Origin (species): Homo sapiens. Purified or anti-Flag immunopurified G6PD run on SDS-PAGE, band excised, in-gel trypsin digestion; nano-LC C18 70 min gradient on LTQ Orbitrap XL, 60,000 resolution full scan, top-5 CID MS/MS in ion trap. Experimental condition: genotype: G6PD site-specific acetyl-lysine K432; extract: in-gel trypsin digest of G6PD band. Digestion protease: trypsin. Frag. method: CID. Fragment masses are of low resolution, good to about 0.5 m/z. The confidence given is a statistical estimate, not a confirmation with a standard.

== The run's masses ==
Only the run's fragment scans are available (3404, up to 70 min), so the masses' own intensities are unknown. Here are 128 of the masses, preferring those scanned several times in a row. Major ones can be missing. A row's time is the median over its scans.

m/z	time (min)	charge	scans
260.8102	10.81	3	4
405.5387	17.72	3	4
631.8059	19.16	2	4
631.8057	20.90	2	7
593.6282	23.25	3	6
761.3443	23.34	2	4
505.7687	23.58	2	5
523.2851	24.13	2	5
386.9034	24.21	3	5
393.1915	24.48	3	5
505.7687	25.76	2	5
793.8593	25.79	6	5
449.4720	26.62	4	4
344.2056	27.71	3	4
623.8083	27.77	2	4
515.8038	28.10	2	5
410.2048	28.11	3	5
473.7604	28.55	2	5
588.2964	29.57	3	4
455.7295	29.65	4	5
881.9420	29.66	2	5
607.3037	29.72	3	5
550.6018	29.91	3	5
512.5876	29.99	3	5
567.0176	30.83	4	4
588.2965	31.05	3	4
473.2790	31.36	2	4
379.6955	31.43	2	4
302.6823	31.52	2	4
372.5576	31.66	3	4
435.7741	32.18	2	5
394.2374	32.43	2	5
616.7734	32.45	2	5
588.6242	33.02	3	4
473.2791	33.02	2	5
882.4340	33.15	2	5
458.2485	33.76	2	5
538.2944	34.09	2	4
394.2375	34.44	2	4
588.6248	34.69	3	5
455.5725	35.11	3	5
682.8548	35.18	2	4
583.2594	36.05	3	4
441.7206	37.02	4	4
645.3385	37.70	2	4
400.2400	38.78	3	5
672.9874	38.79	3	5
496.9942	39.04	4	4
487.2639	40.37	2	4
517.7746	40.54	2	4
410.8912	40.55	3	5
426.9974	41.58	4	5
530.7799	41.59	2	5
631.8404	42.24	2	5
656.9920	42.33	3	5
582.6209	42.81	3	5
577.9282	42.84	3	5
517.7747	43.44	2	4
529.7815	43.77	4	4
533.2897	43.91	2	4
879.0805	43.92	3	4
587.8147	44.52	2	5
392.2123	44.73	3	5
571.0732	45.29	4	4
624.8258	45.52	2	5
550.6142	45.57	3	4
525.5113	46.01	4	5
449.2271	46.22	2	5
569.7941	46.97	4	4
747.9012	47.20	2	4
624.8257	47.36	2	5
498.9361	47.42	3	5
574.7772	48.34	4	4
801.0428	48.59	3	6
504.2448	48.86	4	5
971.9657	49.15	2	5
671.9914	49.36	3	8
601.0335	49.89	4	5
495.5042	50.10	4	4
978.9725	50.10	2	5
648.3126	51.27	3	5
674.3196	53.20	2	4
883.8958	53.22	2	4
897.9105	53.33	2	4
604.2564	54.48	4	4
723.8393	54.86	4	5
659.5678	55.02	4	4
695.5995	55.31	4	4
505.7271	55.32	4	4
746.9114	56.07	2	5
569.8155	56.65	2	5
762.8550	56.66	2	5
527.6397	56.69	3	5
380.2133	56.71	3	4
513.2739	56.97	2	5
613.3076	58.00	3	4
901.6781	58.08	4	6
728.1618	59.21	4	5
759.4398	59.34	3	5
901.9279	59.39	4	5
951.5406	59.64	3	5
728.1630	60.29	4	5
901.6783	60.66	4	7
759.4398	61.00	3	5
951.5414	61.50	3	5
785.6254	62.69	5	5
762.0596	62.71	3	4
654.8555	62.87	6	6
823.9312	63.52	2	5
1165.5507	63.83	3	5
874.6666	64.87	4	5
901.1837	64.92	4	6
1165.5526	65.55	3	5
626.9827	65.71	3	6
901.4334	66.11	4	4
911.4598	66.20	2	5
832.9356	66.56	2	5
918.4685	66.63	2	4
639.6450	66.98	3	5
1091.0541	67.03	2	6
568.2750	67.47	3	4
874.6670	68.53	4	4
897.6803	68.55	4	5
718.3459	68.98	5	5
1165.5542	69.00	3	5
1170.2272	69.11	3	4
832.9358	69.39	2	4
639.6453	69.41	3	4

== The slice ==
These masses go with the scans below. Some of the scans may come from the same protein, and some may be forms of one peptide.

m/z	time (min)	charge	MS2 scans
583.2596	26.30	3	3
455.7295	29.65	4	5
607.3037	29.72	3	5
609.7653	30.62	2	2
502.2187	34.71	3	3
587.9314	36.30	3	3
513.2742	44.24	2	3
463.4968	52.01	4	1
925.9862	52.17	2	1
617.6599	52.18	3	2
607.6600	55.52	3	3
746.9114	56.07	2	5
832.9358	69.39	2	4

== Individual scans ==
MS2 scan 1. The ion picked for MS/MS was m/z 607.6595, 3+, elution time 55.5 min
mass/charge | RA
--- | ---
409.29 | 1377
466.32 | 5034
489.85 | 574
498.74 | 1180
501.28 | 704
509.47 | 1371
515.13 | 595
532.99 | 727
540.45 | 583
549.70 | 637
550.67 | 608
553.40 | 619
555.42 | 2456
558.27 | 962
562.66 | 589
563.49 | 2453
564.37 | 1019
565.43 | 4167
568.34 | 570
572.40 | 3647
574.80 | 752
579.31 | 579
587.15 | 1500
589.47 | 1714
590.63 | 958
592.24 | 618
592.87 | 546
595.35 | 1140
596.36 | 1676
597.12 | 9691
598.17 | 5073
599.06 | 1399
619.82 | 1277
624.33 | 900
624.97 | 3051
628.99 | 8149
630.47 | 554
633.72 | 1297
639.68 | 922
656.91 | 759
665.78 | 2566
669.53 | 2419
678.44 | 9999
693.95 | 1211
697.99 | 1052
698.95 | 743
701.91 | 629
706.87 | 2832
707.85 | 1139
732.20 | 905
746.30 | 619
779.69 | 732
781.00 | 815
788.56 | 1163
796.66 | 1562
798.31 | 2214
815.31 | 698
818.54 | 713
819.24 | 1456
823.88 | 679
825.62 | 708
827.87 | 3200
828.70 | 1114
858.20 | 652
Peptide: RDGLLPENTFIVGYAR (prob. 99%)
Source protein: Glucose-6-phosphate 1-dehydrogenase (G6PD, P11413)
Labelled peaks: 409.29 is y3 | 466.32 is y4 | 565.43 is y5 | 678.44 is y6 | 825.62 is y7 | 555.42 is b5 | 498.74 is b9++ | 572.40 is b10++ | 628.99 is b11++ | 706.87 is b13++ | 788.56 is b14++ | 563.49 is b10-H2O++ | 697.99 is b13-H2O++

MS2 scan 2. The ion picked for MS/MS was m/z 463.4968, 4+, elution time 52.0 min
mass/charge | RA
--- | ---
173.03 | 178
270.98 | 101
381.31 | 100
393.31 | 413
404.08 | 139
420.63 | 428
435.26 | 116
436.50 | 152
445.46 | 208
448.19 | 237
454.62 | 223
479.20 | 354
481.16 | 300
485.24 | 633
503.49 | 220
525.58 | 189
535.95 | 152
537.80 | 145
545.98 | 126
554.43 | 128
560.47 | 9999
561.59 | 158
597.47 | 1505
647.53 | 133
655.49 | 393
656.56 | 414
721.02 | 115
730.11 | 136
Peptide: ATPEEK[+57.0215]LKLEDFFAR (prob. 10%); ATPEEKLK[+57.0215]LEDFFAR (prob. 5%); ATPEE[+57.0215]KLKLEDFFAR (prob. 5%); ATPEEKLKLE[+57.0215]DFFAR (prob. 5%); something else (prob. 75%)
The peaks do not settle the modification site.
Source protein: Glucose-6-phosphate 1-dehydrogenase (G6PD, P11413), if the peptide is right
Labelled peaks, taking the likeliest candidate: 393.31 is y3 | 655.49 is y5 | 485.24 is y11+++ | 560.47 is y13+++ | 656.56 is b11++

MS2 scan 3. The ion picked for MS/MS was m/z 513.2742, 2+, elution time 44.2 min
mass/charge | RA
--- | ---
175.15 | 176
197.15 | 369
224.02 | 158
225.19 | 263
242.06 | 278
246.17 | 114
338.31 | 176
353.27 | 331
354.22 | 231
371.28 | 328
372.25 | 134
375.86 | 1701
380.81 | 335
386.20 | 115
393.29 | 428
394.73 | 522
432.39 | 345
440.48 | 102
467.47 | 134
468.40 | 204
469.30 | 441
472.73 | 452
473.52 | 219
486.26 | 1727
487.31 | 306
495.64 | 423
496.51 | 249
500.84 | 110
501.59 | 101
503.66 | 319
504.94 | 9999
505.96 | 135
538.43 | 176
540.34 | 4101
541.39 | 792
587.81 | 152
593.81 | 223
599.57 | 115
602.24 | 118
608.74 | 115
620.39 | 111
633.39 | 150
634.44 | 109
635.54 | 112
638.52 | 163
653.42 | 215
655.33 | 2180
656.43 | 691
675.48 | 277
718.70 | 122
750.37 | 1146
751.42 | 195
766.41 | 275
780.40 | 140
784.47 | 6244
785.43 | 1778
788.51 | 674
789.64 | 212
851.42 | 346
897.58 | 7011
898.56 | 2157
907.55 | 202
Peptide: KLEDFFAR (prob. 99%)
Source protein: Glucose-6-phosphate 1-dehydrogenase (G6PD, P11413)
Labelled peaks: 393.29 is y3 | 540.34 is y4 | 655.33 is y5 | 784.47 is y6 | 897.58 is y7 | 371.28 is b3 | 486.26 is b4 | 851.42 is b7 | 766.41 is y6-H2O | 225.19 is b2-NH3 | 353.27 is b3-H2O | 468.40 is b4-H2O | 469.30 is b4-NH3 | 487.31 is b4 M+1 | 541.39 is y4 M+1 | 656.43 is y5 M+1 | 785.43 is y6 M+1 | 898.56 is y7 M+1

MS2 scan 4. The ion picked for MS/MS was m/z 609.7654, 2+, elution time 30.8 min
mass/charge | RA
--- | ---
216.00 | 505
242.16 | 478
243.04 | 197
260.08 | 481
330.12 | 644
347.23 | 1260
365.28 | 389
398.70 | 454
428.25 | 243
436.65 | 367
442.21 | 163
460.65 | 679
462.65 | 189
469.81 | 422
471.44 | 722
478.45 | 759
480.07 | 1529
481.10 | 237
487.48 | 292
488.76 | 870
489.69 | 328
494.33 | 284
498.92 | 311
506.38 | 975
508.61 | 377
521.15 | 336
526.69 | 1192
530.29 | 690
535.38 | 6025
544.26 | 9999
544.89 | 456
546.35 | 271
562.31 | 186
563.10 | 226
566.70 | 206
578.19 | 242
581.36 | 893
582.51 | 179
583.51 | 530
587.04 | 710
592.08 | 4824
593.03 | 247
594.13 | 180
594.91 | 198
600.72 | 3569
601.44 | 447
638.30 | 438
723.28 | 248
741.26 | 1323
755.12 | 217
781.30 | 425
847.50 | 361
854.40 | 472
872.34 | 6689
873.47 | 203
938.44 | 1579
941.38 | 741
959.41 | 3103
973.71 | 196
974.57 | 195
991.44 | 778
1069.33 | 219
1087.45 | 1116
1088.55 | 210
Peptide: NIHESC[+57.0215]MSQI (prob. 99%)
Source protein: Glucose-6-phosphate 1-dehydrogenase (G6PD, P11413)
Labelled peaks: 260.08 is y2 | 638.30 is y5 | 991.44 is y8 | 365.28 is b3 | 494.33 is b4 | 581.36 is b5 | 741.26 is b6 | 872.34 is b7 | 959.41 is b8 | 1087.45 is b9 | 544.26 is b9++ | 242.16 is y2-H2O | 330.12 is y3-NH3 | 723.28 is b6-H2O | 941.38 is b8-H2O | 535.38 is b9-H2O++ | 347.23 is y3 or b3-H2O | 600.72 is prec-H2O++ | 582.51 is b5 M+1 | 873.47 is b7 M+1 | 1088.55 is b9 M+1

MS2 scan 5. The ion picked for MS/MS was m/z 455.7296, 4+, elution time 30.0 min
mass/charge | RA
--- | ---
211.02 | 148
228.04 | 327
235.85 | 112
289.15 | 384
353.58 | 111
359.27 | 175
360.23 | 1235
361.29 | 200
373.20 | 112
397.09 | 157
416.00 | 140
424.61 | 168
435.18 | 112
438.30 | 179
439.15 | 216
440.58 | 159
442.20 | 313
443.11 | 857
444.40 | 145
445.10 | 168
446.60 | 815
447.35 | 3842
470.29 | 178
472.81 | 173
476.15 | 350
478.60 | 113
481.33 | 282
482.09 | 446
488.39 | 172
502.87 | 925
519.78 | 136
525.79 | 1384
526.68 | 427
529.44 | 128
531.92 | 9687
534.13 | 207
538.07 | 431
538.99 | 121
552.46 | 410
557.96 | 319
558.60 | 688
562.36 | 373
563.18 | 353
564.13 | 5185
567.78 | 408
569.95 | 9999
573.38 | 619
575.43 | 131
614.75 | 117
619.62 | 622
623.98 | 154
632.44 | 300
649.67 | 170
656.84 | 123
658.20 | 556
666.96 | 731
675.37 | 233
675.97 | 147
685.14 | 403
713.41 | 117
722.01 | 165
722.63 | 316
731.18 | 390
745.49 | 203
Peptide: not identified

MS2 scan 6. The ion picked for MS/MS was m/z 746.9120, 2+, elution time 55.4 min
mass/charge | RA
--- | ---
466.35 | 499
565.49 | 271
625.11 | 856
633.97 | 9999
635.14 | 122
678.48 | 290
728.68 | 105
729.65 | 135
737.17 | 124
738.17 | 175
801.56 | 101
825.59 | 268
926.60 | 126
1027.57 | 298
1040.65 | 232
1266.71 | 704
Compared with scan 1, the neutral mass is about 328.15 Da lighter. The peaks in common include scan 1's y4, y5, y6 and y7.
Peptide: LLPENTFIVGYAR (prob. 99%)
Source protein: Glucose-6-phosphate 1-dehydrogenase (G6PD, P11413)
Labelled peaks: 466.35 is y4 | 565.49 is y5 | 678.48 is y6 | 825.59 is y7 | 926.60 is y8 | 1040.65 is y9 | 1266.71 is y11 | 633.97 is y11++ | 1027.57 is b9 | 625.11 is y11-H2O++

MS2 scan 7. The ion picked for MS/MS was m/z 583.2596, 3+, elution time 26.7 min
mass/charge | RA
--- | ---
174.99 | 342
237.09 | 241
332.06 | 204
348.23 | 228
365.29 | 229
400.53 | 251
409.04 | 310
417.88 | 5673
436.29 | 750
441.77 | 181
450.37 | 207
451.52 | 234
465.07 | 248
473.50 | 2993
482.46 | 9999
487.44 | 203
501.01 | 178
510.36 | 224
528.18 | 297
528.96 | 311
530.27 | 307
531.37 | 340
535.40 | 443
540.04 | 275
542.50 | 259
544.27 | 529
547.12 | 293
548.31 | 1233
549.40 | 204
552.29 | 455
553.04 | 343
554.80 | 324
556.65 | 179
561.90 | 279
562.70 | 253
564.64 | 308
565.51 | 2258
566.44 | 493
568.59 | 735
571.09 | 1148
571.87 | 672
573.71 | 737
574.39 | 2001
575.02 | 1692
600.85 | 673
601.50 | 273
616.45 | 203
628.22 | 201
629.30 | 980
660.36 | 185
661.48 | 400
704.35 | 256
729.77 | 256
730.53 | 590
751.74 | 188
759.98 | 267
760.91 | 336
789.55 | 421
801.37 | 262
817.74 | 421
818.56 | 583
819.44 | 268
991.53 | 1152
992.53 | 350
Peptide: NIHESC[+57.0215]MSQIGW[+15.9949]NR (prob. 90%)
Source protein: Glucose-6-phosphate 1-dehydrogenase (G6PD, P11413)
Labelled peaks: 548.31 is y4 | 661.48 is y5 | 789.55 is y6 | 760.91 is y12++ | 365.29 is b3 | 600.85 is b10++ | 629.30 is b11++ | 730.53 is b12++ | 473.50 is y3-H2O | 348.23 is b3-NH3 | 549.40 is y4 M+1

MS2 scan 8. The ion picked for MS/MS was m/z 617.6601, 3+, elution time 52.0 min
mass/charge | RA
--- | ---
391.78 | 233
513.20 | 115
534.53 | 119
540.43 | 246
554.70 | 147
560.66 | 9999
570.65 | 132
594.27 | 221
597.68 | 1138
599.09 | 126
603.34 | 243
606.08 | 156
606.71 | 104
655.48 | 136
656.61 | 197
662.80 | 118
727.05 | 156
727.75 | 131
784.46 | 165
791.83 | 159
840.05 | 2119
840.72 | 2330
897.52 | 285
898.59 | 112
Peptide: ATPEEK[+57.0215]LKLEDFFAR (prob. 45%); ATPEE[+57.0215]KLKLEDFFAR (prob. 15%); ATPEEKLK[+57.0215]LEDFFAR (prob. 10%); something else (prob. 30%)
The peaks do not settle the modification site.
Source protein: Glucose-6-phosphate 1-dehydrogenase (G6PD, P11413), if the peptide is right
Labelled peaks, taking the likeliest candidate: 540.43 is y4 | 897.52 is y7 | 840.05 is y13++ | 560.66 is y13+++ | 594.27 is y14+++ | 898.59 is y7 M+1

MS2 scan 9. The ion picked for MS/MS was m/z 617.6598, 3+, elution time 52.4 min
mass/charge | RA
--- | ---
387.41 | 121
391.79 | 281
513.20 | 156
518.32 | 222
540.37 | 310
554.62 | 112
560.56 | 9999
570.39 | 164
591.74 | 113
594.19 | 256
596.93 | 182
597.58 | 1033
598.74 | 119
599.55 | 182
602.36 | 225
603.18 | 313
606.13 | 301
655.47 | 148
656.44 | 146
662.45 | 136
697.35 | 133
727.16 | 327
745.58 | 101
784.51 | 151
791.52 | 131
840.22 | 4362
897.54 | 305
Peptide: ATPEEK[+57.0215]LKLEDFFAR (prob. 55%); ATPEE[+57.0215]KLKLEDFFAR (prob. 5%); ATPEEKLK[+57.0215]LEDFFAR (prob. 5%); something else (prob. 35%)
The peaks do not settle the modification site.
Source protein: Glucose-6-phosphate 1-dehydrogenase (G6PD, P11413), if the peptide is right
Labelled peaks, taking the likeliest candidate: 540.37 is y4 | 897.54 is y7 | 727.16 is y11++ | 840.22 is y13++ | 560.56 is y13+++ | 594.19 is y14+++

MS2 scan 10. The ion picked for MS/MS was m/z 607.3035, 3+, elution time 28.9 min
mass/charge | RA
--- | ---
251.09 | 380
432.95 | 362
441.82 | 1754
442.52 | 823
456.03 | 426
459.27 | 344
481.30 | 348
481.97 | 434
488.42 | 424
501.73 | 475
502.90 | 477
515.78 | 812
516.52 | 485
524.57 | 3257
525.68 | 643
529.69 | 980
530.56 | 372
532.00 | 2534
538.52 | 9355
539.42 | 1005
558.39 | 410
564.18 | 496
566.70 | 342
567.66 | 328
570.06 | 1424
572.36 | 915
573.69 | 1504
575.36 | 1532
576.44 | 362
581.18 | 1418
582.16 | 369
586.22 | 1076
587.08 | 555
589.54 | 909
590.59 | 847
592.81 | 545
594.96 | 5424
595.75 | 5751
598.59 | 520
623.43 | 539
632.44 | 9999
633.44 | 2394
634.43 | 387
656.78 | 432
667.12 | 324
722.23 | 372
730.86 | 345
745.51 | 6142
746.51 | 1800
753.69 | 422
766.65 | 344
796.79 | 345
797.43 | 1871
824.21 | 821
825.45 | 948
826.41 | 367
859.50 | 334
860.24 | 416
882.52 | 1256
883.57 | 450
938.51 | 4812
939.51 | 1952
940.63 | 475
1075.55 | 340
Peptide: LNSH[+57.0215]MNALHLGSQANR (prob. 55%); LNSHM[+57.0215]NALHLGSQANR (prob. 20%); [+57.0215]-LNSHMNALHLGSQANR (prob. 10%)
The peaks do not settle the modification site.
Source protein: Glucose-6-phosphate 1-dehydrogenase (G6PD, P11413)
Labelled peaks, taking the likeliest candidate: 488.42 is y4 | 575.36 is y5 | 632.44 is y6 | 745.51 is y7 | 882.52 is y8 | 441.82 is y8++ | 753.69 is y13++ | 532.00 is y14+++ | 570.06 is y15+++ | 825.45 is b7 | 938.51 is b8 | 1075.55 is b9 | 538.52 is b9++ | 594.96 is b10++ | 667.12 is b12++ | 730.86 is b13++ | 766.65 is b14++ | 558.39 is y5-NH3 | 576.44 is y5 M+1 | 633.44 is y6 M+1 | 746.51 is y7 M+1 | 826.41 is b7 M+1 | 883.57 is y8 M+1 | 939.51 is b8 M+1

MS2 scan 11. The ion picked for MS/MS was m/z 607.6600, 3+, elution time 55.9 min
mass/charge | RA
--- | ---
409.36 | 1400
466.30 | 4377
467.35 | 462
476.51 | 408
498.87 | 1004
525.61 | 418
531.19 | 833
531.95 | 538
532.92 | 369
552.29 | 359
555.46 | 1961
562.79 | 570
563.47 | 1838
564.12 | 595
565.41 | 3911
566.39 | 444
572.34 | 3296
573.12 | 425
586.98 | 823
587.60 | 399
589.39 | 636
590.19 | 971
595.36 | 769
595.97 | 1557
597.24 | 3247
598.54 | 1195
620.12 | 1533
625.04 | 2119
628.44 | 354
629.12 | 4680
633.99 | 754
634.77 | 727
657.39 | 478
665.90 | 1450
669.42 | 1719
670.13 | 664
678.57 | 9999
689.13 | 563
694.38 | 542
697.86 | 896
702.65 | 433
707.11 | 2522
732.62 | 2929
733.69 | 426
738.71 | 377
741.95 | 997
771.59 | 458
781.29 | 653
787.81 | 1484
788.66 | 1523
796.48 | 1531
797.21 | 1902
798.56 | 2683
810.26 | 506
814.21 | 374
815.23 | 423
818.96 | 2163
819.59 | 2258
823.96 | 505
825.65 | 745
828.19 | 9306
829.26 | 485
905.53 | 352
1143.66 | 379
The same precursor as scan 1 and at about the same time. Shared peaks include scan 1's b10++, b11++, b13++, b14++, y3, y4, y5 and y7.
Peptide: RDGLLPENTFIVGYAR (prob. 99%)
Source protein: Glucose-6-phosphate 1-dehydrogenase (G6PD, P11413)
Labelled peaks: 409.36 is y3 | 466.30 is y4 | 565.41 is y5 | 825.65 is y7 | 633.99 is y11++ | 555.46 is b5 | 498.87 is b9++ | 1143.66 is b10 | 572.34 is b10++ | 629.12 is b11++ | 707.11 is b13++ | 788.66 is b14++ | 625.04 is y11-H2O++ | 563.47 is b10-H2O++ | 620.12 is b11-H2O++ | 678.57 is y6 or b12++ | 467.35 is y4 M+1 | 566.39 is y5 M+1

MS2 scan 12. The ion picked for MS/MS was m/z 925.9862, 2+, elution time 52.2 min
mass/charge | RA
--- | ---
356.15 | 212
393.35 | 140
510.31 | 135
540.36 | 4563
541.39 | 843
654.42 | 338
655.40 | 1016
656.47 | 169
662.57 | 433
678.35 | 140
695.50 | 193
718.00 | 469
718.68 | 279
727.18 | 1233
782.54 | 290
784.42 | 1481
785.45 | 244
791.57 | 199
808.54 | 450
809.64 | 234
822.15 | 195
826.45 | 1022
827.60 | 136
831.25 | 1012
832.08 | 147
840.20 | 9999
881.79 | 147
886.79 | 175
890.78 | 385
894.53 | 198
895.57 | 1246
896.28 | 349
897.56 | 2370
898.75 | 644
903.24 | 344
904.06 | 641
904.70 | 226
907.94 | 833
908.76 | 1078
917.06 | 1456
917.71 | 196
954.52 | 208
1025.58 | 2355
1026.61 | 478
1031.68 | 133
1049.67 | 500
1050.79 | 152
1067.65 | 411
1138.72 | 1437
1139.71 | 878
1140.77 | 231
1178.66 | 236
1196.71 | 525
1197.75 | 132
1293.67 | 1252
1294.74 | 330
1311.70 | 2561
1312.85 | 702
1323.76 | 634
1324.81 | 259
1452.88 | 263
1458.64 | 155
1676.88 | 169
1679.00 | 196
Compared with scan 3, this peptide measures about 825.42 Da heavier. The peaks in common include scan 3's y3, y4, y5, y6 and y7. Moved by the same mass: scan 3's b3 to 1196.71 (b10 here), b4 to 1311.70 (b11 here), b7 to 1676.88 (b14 here).
Peptide: ATPEEK[+57.0215]LKLEDFFAR (prob. 75%); something else (prob. 25%)
Source protein: Glucose-6-phosphate 1-dehydrogenase (G6PD, P11413), if the peptide is right
Labelled peaks: 393.35 is y3 | 540.36 is y4 | 655.40 is y5 | 784.42 is y6 | 897.56 is y7 | 1025.58 is y8 | 1138.72 is y9 | 1323.76 is y10 | 662.57 is y10++ | 1452.88 is y11 | 727.18 is y11++ | 840.20 is y13++ | 890.78 is y14++ | 826.45 is b7 | 954.52 is b8 | 1067.65 is b9 | 1196.71 is b10 | 1311.70 is b11 | 1676.88 is b14 | 718.00 is y11-H2O++ | 782.54 is y12-H2O++ | 831.25 is y13-H2O++ | 510.31 is b5-H2O | 808.54 is b7-H2O | 1049.67 is b9-H2O | 1178.66 is b10-H2O | 1293.67 is b11-H2O | 917.06 is prec-H2O++ | 541.39 is y4 M+1 | 656.47 is y5 M+1 | 785.45 is y6 M+1 | 809.64 is b7-H2O M+1 | 827.60 is b7 M+1 | 898.75 is y7 M+1 | 1026.61 is y8 M+1 | 1050.79 is b9-H2O M+1 | 1139.71 is y9 M+1 | 1197.75 is b10 M+1 | 1312.85 is b11 M+1 | 1324.81 is y10 M+1

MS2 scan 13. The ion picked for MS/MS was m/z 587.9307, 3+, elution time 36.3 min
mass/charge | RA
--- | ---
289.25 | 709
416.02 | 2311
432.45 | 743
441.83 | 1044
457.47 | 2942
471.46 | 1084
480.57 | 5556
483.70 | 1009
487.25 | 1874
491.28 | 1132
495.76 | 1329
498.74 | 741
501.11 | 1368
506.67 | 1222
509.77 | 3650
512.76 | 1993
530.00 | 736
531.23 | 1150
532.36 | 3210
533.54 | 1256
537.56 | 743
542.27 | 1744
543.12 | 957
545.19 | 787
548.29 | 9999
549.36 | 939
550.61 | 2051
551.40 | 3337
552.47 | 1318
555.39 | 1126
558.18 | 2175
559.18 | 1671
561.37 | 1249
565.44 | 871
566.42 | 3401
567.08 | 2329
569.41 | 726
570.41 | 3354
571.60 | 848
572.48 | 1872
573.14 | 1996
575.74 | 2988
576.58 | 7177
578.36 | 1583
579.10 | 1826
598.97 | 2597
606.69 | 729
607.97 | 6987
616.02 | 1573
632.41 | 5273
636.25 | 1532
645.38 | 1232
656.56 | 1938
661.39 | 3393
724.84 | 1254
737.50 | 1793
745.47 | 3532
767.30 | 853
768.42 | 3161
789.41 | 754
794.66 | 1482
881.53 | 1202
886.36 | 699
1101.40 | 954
Peptide: none found

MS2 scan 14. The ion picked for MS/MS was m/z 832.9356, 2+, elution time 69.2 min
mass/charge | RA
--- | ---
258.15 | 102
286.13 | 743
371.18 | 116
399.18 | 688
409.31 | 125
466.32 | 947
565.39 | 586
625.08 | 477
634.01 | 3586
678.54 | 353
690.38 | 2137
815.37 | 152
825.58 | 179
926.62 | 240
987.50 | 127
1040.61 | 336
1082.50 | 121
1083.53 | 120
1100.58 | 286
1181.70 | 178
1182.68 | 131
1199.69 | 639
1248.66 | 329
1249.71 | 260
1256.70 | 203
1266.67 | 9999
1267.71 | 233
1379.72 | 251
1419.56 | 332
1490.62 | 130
Against scan 1, the neutral mass is about 156.10 Da lighter. Recurring here: that scan's y3, y4, y5 and y6. Shifted by that mass: that scan's b5 to 399.18 (b4 here).
Peptide: DGLLPENTFIVGYAR (prob. 99%)
Source protein: Glucose-6-phosphate 1-dehydrogenase (G6PD, P11413)
Labelled peaks: 409.31 is y3 | 466.32 is y4 | 565.39 is y5 | 678.54 is y6 | 926.62 is y8 | 1040.61 is y9 | 1266.67 is y11 | 634.01 is y11++ | 1379.72 is y12 | 690.38 is y12++ | 286.13 is b3 | 399.18 is b4 | 987.50 is b9 | 1100.58 is b10 | 1199.69 is b11 | 1256.70 is b12 | 1419.56 is b13 | 1248.66 is y11-H2O | 1082.50 is b10-H2O | 1181.70 is b11-H2O | 258.15 is a3 | 1267.71 is y11 M+1

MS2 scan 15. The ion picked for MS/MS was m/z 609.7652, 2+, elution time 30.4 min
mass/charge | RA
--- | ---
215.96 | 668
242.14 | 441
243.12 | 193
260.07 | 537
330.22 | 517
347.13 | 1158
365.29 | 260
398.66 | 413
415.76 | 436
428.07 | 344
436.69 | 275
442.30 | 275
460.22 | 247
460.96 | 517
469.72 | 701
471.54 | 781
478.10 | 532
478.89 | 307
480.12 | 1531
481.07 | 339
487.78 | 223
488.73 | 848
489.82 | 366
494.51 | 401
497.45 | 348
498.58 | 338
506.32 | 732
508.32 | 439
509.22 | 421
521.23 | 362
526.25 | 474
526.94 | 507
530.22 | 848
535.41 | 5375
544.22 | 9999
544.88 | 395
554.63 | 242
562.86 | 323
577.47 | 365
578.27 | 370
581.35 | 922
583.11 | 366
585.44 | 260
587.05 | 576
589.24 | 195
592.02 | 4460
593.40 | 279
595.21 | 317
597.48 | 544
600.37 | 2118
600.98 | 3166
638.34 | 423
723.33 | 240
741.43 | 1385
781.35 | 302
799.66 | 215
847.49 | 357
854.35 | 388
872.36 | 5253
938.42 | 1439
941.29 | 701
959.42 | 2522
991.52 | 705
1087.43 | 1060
Same precursor as scan 4 and at about the same time. Shared peaks include scan 4's b6, b7, b8, b9, b9++, y2, y5 and y8.
Peptide: NIHESC[+57.0215]MSQI (prob. 99%)
Source protein: Glucose-6-phosphate 1-dehydrogenase (G6PD, P11413)
Labelled peaks: 260.07 is y2 | 638.34 is y5 | 991.52 is y8 | 365.29 is b3 | 581.35 is b5 | 741.43 is b6 | 872.36 is b7 | 959.42 is b8 | 480.12 is b8++ | 1087.43 is b9 | 544.22 is b9++ | 242.14 is y2-H2O | 330.22 is y3-NH3 | 460.22 is y4-H2O | 723.33 is b6-H2O | 941.29 is b8-H2O | 535.41 is b9-H2O++ | 347.13 is y3 or b3-H2O | 600.98 is prec-H2O++

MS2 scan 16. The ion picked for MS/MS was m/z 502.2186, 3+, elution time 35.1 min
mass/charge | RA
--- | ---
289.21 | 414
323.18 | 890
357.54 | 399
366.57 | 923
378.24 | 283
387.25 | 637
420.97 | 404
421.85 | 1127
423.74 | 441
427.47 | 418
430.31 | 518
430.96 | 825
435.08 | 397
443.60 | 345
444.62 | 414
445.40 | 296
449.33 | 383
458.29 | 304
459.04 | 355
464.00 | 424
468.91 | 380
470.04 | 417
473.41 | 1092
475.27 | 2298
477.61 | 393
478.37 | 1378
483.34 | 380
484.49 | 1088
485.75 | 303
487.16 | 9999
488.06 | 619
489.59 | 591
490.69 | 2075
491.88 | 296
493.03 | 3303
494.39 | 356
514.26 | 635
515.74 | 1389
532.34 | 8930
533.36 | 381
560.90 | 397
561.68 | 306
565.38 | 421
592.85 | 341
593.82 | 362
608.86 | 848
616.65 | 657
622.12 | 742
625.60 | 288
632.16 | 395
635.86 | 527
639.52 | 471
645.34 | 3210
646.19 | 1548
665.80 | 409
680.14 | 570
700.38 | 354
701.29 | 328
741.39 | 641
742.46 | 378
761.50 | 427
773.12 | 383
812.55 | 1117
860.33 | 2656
Peptide: HESC[+57.0215]MSQIGWNR (prob. 99%)
Source protein: Glucose-6-phosphate 1-dehydrogenase (G6PD, P11413)
Labelled peaks: 289.21 is y2 | 475.27 is y3 | 532.34 is y4 | 645.34 is y5 | 387.25 is y6++ | 366.57 is b6++ | 860.33 is b7 | 487.16 is b8++ | 515.74 is b9++ | 608.86 is b10++ | 665.80 is b11++ | 458.29 is y3-NH3 | 478.37 is b8-H2O++ | 323.18 is b5++ or y5++ | 421.85 is b7-H2O++ or y7-H2O++ | 430.96 is y7++ or b7++ | 533.36 is y4 M+1 | 646.19 is y5 M+1

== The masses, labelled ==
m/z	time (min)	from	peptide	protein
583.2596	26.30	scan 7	NIHESC[+57.0215]MSQIGW[+15.9949]NR	G6PD
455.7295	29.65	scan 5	not assigned	-
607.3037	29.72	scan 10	LNSH[+57.0215]MNALHLGSQANR (site uncertain)	G6PD
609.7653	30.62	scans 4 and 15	NIHESC[+57.0215]MSQI	G6PD
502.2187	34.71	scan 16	HESC[+57.0215]MSQIGWNR	G6PD
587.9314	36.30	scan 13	not assigned	-
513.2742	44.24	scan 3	KLEDFFAR	G6PD
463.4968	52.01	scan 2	ATPEEK[+57.0215]LKLEDFFAR (only a guess)	G6PD, if the peptide is right
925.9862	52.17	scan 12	ATPEEK[+57.0215]LKLEDFFAR (uncertain)	G6PD, if the peptide is right
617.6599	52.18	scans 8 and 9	ATPEEK[+57.0215]LKLEDFFAR (uncertain)	G6PD, if the peptide is right
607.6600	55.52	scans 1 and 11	RDGLLPENTFIVGYAR	G6PD
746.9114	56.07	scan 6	LLPENTFIVGYAR	G6PD
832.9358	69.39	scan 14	DGLLPENTFIVGYAR	G6PD

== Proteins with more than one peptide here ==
- Scans 1, 3, 4, 6, 7, 10, 11, 14, 15 and 16: 8 peptides of Glucose-6-phosphate 1-dehydrogenase (G6PD, P11413). These scans cover residues 57-72, 97-104, 121-136 and 153-166 of its 515 residues. Scans 2, 8, 9 and 12 may belong here too.